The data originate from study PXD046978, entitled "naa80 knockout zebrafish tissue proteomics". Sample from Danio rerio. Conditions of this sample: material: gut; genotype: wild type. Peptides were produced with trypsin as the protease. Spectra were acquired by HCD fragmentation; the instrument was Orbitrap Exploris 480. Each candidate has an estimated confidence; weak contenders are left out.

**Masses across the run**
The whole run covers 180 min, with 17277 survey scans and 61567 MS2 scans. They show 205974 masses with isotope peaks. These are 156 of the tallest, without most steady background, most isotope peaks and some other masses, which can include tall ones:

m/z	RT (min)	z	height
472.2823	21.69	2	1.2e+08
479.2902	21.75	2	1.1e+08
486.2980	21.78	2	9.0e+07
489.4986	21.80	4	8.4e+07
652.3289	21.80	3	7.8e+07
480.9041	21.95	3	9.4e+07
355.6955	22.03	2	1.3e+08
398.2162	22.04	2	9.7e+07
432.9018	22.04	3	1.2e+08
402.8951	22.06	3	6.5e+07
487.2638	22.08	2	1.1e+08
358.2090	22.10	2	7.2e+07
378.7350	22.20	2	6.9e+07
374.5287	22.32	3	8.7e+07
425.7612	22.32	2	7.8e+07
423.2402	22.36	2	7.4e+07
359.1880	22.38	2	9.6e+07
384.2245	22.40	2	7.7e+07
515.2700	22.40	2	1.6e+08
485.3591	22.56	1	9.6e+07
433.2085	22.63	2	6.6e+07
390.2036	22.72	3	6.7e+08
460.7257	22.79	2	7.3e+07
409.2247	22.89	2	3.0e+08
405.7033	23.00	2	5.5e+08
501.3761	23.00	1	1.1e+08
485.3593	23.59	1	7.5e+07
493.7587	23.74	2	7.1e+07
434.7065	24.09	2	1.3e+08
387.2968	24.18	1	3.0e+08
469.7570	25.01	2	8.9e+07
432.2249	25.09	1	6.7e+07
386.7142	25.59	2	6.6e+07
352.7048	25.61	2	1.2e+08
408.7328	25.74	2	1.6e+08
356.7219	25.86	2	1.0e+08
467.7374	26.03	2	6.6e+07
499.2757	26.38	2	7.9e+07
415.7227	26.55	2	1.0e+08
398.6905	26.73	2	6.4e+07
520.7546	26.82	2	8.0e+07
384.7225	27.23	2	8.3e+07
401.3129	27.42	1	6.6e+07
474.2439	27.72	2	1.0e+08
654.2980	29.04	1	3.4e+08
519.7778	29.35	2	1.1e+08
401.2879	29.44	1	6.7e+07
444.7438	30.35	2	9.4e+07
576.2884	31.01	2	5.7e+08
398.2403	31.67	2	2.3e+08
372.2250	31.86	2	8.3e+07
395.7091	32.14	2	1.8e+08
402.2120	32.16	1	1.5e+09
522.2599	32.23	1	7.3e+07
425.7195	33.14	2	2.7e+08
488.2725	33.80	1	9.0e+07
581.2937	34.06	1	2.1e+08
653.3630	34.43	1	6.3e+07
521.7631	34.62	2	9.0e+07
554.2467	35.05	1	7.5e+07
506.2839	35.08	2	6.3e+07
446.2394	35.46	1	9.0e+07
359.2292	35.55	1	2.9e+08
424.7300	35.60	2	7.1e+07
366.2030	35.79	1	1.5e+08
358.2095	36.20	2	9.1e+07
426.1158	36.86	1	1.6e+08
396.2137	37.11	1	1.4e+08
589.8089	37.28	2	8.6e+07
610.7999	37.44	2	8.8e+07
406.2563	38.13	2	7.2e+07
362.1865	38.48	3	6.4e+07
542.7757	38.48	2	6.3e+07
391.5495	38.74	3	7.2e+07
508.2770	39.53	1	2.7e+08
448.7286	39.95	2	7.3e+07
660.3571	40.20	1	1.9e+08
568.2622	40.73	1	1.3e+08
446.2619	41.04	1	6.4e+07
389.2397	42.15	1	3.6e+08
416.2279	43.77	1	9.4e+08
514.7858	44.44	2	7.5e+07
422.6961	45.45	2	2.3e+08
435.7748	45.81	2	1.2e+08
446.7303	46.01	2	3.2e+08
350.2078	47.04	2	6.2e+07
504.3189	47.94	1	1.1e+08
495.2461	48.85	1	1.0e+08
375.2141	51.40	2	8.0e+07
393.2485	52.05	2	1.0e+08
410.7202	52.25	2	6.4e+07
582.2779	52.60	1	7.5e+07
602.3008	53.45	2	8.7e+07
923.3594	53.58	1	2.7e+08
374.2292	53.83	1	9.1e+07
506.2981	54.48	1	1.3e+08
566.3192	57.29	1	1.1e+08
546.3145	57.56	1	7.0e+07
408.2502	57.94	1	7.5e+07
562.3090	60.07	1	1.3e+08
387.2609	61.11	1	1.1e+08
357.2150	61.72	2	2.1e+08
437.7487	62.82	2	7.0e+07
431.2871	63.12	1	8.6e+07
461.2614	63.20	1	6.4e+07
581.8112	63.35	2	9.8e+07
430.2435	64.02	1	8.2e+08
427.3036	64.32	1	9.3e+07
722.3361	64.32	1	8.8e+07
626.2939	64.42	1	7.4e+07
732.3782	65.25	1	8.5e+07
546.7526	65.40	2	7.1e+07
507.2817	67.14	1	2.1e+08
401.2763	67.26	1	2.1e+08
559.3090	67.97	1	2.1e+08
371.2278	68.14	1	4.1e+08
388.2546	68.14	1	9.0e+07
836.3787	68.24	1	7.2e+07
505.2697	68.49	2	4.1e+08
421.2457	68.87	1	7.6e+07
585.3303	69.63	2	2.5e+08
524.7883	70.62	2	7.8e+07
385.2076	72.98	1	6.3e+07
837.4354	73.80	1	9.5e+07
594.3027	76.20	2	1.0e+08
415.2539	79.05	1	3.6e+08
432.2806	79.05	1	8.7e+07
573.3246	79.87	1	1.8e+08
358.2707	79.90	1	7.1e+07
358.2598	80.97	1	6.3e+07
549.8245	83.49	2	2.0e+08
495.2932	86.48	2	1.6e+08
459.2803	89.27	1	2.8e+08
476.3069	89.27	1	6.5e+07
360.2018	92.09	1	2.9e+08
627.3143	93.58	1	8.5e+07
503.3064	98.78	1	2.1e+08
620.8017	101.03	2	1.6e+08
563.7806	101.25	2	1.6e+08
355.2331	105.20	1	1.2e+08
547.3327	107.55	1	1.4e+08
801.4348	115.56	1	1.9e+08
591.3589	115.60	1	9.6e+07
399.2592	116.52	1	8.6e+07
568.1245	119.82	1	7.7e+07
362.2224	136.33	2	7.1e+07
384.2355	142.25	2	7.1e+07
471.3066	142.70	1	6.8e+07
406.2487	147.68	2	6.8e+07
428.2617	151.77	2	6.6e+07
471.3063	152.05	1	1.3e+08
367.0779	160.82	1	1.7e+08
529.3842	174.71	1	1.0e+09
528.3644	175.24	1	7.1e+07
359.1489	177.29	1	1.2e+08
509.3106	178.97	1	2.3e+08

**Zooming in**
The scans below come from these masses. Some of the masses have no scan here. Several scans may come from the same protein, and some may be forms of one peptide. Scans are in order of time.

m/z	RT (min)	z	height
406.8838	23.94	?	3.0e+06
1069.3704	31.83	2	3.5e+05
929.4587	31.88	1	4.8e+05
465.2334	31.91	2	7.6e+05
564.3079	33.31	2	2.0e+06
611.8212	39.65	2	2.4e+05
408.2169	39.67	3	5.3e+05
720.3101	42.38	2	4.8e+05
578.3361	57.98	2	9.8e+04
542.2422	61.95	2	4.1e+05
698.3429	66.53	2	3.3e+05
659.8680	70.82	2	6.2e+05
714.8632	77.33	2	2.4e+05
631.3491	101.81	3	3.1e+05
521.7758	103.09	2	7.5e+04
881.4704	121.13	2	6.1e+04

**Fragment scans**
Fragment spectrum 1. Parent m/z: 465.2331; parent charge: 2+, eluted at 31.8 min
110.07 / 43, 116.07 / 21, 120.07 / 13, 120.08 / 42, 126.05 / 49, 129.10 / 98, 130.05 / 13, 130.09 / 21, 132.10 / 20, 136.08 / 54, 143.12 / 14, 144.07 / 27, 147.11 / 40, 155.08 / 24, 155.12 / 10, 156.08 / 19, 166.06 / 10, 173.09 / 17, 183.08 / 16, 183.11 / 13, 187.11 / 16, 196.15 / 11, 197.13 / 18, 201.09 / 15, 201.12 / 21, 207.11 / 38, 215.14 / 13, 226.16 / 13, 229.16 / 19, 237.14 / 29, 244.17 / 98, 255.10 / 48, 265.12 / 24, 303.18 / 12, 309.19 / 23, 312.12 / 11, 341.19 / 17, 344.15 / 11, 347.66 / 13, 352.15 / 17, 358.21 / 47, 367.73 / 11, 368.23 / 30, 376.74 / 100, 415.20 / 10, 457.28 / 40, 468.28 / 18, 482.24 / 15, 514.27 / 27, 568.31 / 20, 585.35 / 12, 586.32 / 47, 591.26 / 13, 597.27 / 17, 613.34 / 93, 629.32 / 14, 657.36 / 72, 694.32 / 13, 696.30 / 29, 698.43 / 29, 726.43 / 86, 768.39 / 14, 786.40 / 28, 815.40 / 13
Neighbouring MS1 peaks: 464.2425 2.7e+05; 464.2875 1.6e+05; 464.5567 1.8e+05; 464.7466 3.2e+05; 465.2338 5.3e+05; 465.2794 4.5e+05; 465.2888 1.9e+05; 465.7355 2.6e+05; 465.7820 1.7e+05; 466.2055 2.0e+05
Proposed sequence: (+42.01)-TEAEVNPK
Confidence: 99%
Labelled peaks:
244.17	y(2)
129.10	y(1)-18
657.36	y(6)
255.10	b(2)-18
358.21	y(3)
586.32	y(5)
457.28	y(4)
147.11	y(1)
786.40	y(7)
144.07	b(1)
130.09	y(1)-17
116.07	a(1)
568.31	y(5)-18
341.19	y(3)-17
768.39	y(7)-18
226.16	y(2)-18
344.15	b(3)

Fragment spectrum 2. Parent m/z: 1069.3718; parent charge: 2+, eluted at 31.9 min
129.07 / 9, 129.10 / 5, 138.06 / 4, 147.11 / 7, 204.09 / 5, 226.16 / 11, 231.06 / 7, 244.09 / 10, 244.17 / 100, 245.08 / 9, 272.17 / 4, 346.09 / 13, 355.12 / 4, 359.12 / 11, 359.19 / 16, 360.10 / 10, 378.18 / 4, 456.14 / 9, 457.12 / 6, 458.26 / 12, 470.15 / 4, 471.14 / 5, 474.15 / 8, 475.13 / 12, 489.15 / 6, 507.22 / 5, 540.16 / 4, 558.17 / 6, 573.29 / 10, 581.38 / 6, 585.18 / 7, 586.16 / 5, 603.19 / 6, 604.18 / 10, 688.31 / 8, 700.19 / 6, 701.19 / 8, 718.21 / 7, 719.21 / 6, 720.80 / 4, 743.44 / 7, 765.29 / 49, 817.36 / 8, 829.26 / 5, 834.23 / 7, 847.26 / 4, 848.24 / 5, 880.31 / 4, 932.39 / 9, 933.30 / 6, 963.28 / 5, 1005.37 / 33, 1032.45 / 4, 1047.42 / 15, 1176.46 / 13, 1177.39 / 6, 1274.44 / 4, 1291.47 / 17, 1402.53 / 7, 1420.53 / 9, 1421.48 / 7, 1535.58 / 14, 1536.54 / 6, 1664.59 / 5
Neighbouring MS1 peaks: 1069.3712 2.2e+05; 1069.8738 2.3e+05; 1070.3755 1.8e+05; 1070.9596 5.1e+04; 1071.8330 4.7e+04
Proposed sequence: GADDDEDEDEDDEDDVDPK
Confidence: 99%
Labelled peaks:
244.17	y(2)
1291.47	y(11)
359.19	y(3)
1047.42	y(9)
1535.58	y(13)
1176.46	y(10)
346.09	internal DDD
458.26	y(4)
475.13	internal DDDE
226.16	y(2)-18
359.12	b(4)
360.10	internal DDE
573.29	y(5)
244.09	b(3)
245.08	internal DE
129.07	b(2)
932.39	y(8)
1420.53	y(12)
456.14	b(5)-18
688.31	y(6)
817.36	y(7)
474.15	b(5)
147.11	y(1)
585.18	b(6)-18
231.06	internal DD
718.21	b(7)
1402.53	y(12)-18
700.19	b(7)-18
489.15	internal DEDE
603.19	b(6)
1664.59	y(14)
129.10	y(1)-18
829.26	b(8)-18
847.26	b(8)
1274.44	y(11)-17

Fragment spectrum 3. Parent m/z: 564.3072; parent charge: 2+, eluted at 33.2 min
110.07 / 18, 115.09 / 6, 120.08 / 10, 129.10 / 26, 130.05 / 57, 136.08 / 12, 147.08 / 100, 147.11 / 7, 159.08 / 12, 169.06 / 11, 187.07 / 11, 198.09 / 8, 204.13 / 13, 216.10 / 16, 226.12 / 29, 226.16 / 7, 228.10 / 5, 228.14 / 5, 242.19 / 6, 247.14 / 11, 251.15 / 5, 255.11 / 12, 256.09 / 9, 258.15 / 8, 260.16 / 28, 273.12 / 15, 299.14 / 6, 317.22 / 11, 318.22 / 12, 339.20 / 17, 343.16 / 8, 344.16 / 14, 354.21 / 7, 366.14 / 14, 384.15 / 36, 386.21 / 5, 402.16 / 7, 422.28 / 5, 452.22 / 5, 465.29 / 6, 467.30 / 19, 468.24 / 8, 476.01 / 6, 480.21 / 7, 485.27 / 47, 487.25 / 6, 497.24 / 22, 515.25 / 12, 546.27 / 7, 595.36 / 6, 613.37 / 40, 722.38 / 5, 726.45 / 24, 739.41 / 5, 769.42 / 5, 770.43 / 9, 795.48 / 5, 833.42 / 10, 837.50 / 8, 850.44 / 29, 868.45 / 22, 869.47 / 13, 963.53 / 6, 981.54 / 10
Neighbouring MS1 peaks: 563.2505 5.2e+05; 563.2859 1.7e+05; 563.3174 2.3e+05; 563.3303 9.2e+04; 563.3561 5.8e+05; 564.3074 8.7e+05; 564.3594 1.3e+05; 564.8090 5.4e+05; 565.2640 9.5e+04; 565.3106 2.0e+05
Proposed sequence: EGSQLKPQIQ
Confidence: 99%
Labelled peaks:
147.08	y(1)
130.05	y(1)-17
485.27	y(4)
613.37	y(5)
384.15	b(4)-18
226.12	internal PQ
850.44	b(8)-18
260.16	y(2)
726.45	y(6)
497.24	b(5)-18
868.45	b(8)
467.30	internal QLKP
339.20	internal PQI
216.10	internal SQ
273.12	internal GSQ
515.25	b(5)
159.08	a(2)
255.11	internal GSQ-18
169.06	b(2)-18
187.07	b(2)
981.54	b(9)
256.09	b(3)-18
198.09	internal SQ-18
226.16	internal KP
354.21	internal KPQ
402.16	b(4)
487.25	a(5)
963.53	b(9)-18
242.19	internal LK
722.38	b(7)-18

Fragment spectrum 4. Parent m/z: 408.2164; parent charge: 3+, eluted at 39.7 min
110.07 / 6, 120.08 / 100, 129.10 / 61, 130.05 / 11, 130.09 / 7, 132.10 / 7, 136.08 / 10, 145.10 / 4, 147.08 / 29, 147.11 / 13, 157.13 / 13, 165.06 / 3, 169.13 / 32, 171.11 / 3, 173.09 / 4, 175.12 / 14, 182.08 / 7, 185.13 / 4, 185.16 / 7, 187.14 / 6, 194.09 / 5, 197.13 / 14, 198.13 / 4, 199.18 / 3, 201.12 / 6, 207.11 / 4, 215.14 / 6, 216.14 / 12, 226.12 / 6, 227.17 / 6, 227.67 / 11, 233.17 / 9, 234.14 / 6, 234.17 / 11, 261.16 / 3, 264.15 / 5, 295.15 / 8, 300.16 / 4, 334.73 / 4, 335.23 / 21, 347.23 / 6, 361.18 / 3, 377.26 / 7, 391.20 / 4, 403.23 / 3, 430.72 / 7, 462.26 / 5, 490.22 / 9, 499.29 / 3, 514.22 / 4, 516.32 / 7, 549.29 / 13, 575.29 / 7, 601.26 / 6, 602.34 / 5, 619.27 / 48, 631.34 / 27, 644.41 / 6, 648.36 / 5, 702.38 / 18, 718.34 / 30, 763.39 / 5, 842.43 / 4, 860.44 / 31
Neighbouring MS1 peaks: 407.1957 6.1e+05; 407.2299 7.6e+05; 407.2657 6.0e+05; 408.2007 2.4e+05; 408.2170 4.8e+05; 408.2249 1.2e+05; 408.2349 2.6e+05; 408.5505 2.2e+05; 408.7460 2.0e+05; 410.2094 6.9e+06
Proposed sequence: FSKPDVSDLSK
Confidence: 99%
Labelled peaks:
120.08	imm(F)
129.10	y(1)-18
860.44	y(8)
549.29	y(5)
147.11	y(1)
216.14	y(2)-18
130.09	y(1)-17
575.29	b(5)
430.72	y(8)^2
234.14	y(2)
347.23	y(3)
462.26	y(4)
648.36	y(6)
763.39	y(7)
514.22	internal PDVSD
207.11	a(2)
842.43	y(8)-18

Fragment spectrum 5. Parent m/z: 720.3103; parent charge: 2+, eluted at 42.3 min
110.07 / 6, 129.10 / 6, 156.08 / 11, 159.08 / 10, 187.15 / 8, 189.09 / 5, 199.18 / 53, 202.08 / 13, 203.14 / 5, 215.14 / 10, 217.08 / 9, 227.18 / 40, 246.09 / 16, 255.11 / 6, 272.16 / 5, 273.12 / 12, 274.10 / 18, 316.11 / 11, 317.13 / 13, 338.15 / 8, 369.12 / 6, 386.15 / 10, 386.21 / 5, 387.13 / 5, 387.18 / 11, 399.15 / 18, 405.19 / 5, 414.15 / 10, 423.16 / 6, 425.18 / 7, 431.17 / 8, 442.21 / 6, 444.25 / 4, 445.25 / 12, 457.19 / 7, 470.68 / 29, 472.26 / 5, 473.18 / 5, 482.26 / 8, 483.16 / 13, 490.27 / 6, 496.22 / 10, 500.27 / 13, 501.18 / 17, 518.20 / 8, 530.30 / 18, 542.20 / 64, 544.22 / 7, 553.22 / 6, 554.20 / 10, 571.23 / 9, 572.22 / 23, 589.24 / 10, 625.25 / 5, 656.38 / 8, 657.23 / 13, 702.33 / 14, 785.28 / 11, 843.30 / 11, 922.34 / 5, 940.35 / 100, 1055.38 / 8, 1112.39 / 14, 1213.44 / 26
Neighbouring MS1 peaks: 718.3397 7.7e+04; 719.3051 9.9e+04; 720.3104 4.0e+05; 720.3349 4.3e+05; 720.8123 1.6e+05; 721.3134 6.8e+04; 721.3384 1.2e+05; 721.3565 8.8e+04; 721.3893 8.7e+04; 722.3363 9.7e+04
Proposed sequence: ILTGDPGEDPEC(+57.02)H
Confidence: 99%
Labelled peaks:
940.35	y(8)
542.20	y(4)
199.18	a(2)
227.18	b(2)
470.68	y(8)^2
1213.44	y(11)
399.15	internal DPGE
274.10	internal TGD
1112.39	y(10)
500.27	b(5)
657.23	y(5)
156.08	y(1)
316.11	y(2)
843.30	y(7)
159.08	internal TG
215.14	internal LT
482.26	b(5)-18
187.15	internal LT-28
1055.38	y(9)
110.07	imm(H)
272.16	internal LTG
625.25	internal PGEDPE
922.34	y(8)-18

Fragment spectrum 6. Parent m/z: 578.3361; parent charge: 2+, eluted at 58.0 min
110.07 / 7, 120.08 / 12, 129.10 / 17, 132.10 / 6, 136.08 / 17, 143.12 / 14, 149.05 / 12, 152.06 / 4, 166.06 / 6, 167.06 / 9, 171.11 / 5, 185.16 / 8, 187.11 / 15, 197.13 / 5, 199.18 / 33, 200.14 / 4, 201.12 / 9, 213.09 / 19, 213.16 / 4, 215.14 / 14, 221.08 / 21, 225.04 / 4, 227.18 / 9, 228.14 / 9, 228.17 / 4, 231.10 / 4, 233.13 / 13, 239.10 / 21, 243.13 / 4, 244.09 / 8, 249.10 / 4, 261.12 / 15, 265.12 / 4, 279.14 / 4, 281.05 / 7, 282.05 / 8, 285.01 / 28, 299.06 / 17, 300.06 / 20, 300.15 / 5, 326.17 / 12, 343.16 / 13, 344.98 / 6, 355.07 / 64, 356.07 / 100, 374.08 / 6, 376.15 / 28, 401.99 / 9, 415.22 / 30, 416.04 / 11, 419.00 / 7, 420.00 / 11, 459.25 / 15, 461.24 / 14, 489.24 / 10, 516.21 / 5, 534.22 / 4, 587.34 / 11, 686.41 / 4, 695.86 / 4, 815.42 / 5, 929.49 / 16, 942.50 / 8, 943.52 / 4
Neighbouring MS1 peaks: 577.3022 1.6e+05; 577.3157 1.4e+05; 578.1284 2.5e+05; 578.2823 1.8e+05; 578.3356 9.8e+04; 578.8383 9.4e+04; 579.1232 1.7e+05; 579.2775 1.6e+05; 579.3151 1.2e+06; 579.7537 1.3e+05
Proposed sequence: IINEVKPTEI
Confidence: 85%
Labelled peaks:
199.18	a(2)
929.49	y(8)
459.25	y(4)
587.34	y(5)
227.18	b(2)
132.10	y(1)
243.13	y(2)-18
686.41	y(6)

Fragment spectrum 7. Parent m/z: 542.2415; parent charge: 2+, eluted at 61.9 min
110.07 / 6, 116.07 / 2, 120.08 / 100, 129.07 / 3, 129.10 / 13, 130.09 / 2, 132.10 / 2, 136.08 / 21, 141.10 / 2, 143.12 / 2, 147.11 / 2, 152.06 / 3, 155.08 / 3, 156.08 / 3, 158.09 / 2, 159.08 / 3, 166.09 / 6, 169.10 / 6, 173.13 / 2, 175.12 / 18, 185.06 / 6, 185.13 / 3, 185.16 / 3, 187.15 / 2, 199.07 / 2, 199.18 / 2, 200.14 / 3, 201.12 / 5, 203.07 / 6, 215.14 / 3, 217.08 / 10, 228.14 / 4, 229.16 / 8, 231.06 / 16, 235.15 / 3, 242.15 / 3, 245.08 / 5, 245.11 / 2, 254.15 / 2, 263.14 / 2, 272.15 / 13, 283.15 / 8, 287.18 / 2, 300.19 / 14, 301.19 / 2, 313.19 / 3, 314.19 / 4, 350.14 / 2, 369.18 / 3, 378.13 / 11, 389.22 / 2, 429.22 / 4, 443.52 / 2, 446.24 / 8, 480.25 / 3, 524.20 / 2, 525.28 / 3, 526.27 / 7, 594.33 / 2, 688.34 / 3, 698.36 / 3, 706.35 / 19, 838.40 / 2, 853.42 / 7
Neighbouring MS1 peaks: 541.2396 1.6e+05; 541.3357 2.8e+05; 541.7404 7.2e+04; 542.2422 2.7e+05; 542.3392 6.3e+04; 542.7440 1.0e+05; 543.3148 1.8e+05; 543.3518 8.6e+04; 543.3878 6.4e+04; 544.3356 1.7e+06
Proposed sequence: DDFYPGVDR
Confidence: 99%
Labelled peaks:
120.08	imm(F)
136.08	imm(Y)
706.35	y(6)
175.12	y(1)
231.06	b(2)
272.15	y(5)^2
378.13	b(3)
446.24	y(4)
853.42	y(7)
526.27	y(5)-17
203.07	a(2)
369.18	internal PGVD
155.08	internal PG
525.28	y(5)-18
688.34	y(6)-18
350.14	a(3)
158.09	y(1)-17
389.22	y(3)
254.15	internal PGV

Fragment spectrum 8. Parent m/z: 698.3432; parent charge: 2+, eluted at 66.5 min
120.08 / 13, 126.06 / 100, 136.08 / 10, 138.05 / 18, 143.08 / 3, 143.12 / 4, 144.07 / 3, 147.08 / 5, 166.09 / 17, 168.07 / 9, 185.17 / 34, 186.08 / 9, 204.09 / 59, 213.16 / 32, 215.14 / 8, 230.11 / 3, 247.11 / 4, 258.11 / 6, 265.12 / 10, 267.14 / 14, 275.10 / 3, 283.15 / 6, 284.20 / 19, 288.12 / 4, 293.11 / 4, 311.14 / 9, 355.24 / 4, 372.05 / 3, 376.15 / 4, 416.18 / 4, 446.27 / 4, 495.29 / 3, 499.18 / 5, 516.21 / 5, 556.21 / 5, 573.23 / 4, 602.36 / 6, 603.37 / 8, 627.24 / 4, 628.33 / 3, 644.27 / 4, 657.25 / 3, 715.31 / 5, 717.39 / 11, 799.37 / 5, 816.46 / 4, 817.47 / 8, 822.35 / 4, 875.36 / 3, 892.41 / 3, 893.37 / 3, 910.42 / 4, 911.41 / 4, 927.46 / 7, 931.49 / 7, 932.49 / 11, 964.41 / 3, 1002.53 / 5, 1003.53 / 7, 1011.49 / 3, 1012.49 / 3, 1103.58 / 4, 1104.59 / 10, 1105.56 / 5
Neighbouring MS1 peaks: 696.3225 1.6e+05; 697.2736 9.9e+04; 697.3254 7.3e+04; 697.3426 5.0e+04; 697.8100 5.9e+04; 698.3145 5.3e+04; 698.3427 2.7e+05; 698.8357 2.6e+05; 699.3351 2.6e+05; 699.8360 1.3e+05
Proposed sequence: EYTADVDGVGTLR
Confidence: 90%
Labelled peaks:
717.39	y(7)
136.08	imm(Y)
265.12	a(2)
931.49	y(9)
602.36	y(6)
1002.53	y(10)
293.11	b(2)
376.15	b(3)-18
816.46	y(8)
446.27	y(4)
275.10	b(2)-18

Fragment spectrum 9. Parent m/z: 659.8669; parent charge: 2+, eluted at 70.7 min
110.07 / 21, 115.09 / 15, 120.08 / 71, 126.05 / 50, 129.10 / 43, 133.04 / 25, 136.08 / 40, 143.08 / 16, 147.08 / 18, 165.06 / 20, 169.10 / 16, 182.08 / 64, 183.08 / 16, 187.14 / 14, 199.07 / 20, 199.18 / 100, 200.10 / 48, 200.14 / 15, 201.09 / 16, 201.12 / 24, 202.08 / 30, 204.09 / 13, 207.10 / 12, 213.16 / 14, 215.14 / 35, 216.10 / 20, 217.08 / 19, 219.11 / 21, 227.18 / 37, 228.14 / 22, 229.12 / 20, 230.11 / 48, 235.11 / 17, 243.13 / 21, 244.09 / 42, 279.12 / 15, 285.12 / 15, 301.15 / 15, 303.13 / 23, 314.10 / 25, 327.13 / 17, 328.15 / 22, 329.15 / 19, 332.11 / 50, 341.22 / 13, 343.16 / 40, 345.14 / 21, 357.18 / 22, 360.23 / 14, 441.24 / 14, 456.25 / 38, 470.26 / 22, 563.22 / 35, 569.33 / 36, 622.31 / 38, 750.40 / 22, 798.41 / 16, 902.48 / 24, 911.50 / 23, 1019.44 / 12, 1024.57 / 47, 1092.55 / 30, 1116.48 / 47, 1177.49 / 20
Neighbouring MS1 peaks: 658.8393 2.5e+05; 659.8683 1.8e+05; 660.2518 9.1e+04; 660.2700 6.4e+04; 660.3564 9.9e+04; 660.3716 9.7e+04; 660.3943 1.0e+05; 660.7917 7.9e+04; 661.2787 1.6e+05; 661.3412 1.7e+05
Relative to scan 6, this peptide measures about 163.06 Da heavier. Shared peaks include scan 6's b(2). Shifted by that mass: scan 6's y(4) to 622.31 (y(5) here), y(5) to 750.40 (y(6) here), y(8) to 1092.55 (y(9) here).
Proposed sequence: IINEVKPTEIY
Confidence: 99%
Labelled peaks:
199.18	a(2)
182.08	y(1)
1024.57	b(9)
136.08	imm(Y)
343.16	internal NEV
622.31	y(5)
456.25	internal INEV
227.18	b(2)
569.33	b(5)
1092.55	y(9)
470.26	b(4)
750.40	y(6)
328.15	internal PTE
357.18	internal INE
341.22	b(3)

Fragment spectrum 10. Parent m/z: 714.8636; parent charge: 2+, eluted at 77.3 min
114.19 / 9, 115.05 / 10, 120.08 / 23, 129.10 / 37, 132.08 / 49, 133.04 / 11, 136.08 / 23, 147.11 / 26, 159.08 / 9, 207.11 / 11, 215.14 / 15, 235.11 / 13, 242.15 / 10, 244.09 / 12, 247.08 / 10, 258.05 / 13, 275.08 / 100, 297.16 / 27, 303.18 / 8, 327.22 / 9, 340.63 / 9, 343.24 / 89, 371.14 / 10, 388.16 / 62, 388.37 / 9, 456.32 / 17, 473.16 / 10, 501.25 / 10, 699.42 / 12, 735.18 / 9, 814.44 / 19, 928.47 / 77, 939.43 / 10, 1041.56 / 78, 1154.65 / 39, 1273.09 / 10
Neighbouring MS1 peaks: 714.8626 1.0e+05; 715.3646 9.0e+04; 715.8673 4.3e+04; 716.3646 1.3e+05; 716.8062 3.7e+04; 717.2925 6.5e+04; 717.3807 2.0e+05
Proposed sequence: NC(+57.02)LINDNELPVK
Confidence: 99%
Labelled peaks:
275.08	b(2)
343.24	y(3)
1041.56	y(9)
928.47	y(8)
388.16	b(3)
1154.65	y(10)
129.10	y(1)-18
147.11	y(1)
814.44	y(7)
456.32	y(4)
258.05	b(2)-17
244.09	internal NE
133.04	imm(C(cam))
371.14	b(3)-17
473.16	internal NDNE
247.08	a(2)
501.25	b(4)

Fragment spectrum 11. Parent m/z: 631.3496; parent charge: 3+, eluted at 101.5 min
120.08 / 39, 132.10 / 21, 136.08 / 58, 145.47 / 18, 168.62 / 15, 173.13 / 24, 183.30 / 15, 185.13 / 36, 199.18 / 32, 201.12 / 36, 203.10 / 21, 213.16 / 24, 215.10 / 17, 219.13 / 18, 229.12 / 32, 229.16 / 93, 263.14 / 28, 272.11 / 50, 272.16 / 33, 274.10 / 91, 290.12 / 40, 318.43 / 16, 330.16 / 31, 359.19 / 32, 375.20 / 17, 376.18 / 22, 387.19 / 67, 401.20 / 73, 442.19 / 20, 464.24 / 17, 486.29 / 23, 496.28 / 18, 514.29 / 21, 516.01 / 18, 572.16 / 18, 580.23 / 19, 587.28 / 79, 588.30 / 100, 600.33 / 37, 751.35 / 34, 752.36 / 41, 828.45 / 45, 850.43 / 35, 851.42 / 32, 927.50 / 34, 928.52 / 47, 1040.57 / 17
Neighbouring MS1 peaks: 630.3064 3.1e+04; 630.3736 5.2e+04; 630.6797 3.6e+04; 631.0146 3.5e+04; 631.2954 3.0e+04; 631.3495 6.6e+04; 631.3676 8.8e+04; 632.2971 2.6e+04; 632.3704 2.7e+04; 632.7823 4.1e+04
Proposed sequence: KVTDGVLDVIVYPSAADK selected as M+2
Confidence: 90%
Labelled peaks:
588.30	y(6)
274.10	internal TDG
387.19	y(4)-17
136.08	imm(Y)
928.52	b(9) M+1
828.45	b(8)
752.36	y(7) M+1
600.33	b(6)
850.43	y(8)
927.50	b(9)
751.35	y(7)
376.18	y(7)^2
442.19	internal PSAAD

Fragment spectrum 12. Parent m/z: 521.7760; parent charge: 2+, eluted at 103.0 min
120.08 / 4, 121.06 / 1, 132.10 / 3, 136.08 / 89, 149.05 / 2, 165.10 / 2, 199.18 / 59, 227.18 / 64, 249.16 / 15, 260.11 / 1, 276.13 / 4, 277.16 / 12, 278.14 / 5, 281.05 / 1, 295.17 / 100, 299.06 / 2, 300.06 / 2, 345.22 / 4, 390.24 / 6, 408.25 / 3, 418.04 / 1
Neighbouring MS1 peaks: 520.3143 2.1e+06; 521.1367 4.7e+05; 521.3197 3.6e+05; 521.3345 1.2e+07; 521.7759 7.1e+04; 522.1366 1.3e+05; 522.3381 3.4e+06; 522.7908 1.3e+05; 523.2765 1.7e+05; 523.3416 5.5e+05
Proposed sequence: no confident match

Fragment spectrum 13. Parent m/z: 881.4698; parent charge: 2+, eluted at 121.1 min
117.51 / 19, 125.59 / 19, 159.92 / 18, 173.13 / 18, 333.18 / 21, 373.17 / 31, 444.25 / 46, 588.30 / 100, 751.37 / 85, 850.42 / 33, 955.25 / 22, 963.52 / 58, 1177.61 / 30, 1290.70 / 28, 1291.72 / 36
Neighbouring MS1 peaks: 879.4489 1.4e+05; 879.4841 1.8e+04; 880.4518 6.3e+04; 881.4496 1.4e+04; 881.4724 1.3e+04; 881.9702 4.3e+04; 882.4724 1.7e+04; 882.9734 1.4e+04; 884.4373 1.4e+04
Proposed sequence: VTDGVLDVIVYPSAADK
Confidence: 99%
Labelled peaks:
588.30	y(6)
751.37	y(7)
963.52	y(9)
850.42	y(8)
373.17	b(4)
1177.61	y(11)
1290.70	y(12)
333.18	y(3)
173.13	a(2)

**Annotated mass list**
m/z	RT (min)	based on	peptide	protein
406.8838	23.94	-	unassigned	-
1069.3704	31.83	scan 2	GADDDEDEDEDDEDDVDPK	ptmab
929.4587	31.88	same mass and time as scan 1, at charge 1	(+42.01)-TEAEVNPK	snu13b
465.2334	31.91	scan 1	(+42.01)-TEAEVNPK	snu13b
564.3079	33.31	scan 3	EGSQLKPQIQ	snu13b
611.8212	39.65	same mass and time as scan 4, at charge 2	FSKPDVSDLSK	arl6ip5b
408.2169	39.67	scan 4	FSKPDVSDLSK	arl6ip5b
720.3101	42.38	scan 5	ILTGDPGEDPEC(+57.02)H	ipo7
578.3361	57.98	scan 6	IINEVKPTEI	gmds
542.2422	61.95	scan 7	DDFYPGVDR	arl6ip5b
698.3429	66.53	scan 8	EYTADVDGVGTLR	gmds
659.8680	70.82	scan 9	IINEVKPTEIY	gmds
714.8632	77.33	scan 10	NC(+57.02)LINDNELPVK	ipo7
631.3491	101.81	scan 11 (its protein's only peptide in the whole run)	KVTDGVLDVIVYPSAADK selected as M+2	a1cf (rests on one peptide)
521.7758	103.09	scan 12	unassigned	-
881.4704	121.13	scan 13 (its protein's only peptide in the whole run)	VTDGVLDVIVYPSAADK	a1cf (rests on one peptide)

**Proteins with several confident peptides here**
- Scans 1 and 3: 2 peptides of NHP2-like protein 1 (snu13b, Q7ZV23). These scans cover residues 2-9 and 108-117 of its 128 residues.
- Scans 4 and 7: 2 peptides of PRA1 family protein (arl6ip5b, Q6DGQ9). These scans cover residues 13-32 of its 190 residues.
- Scans 5 and 10: 2 peptides of Importin-7 (ipo7, Q6NYN3). These scans cover residues 503-514 and 725-737 of its 1039 residues.
- Scans 6, 8 and 9: 3 peptides of GDP-mannose 4,6 dehydratase (gmds, F1QPT3). These scans cover residues 101-111 and 127-139 of its 377 residues.
- Scans 11 and 13: 2 peptides of APOBEC1 complementation factor (a1cf, A0AB32TZ00). These scans cover residues 158-175 of its 594 residues.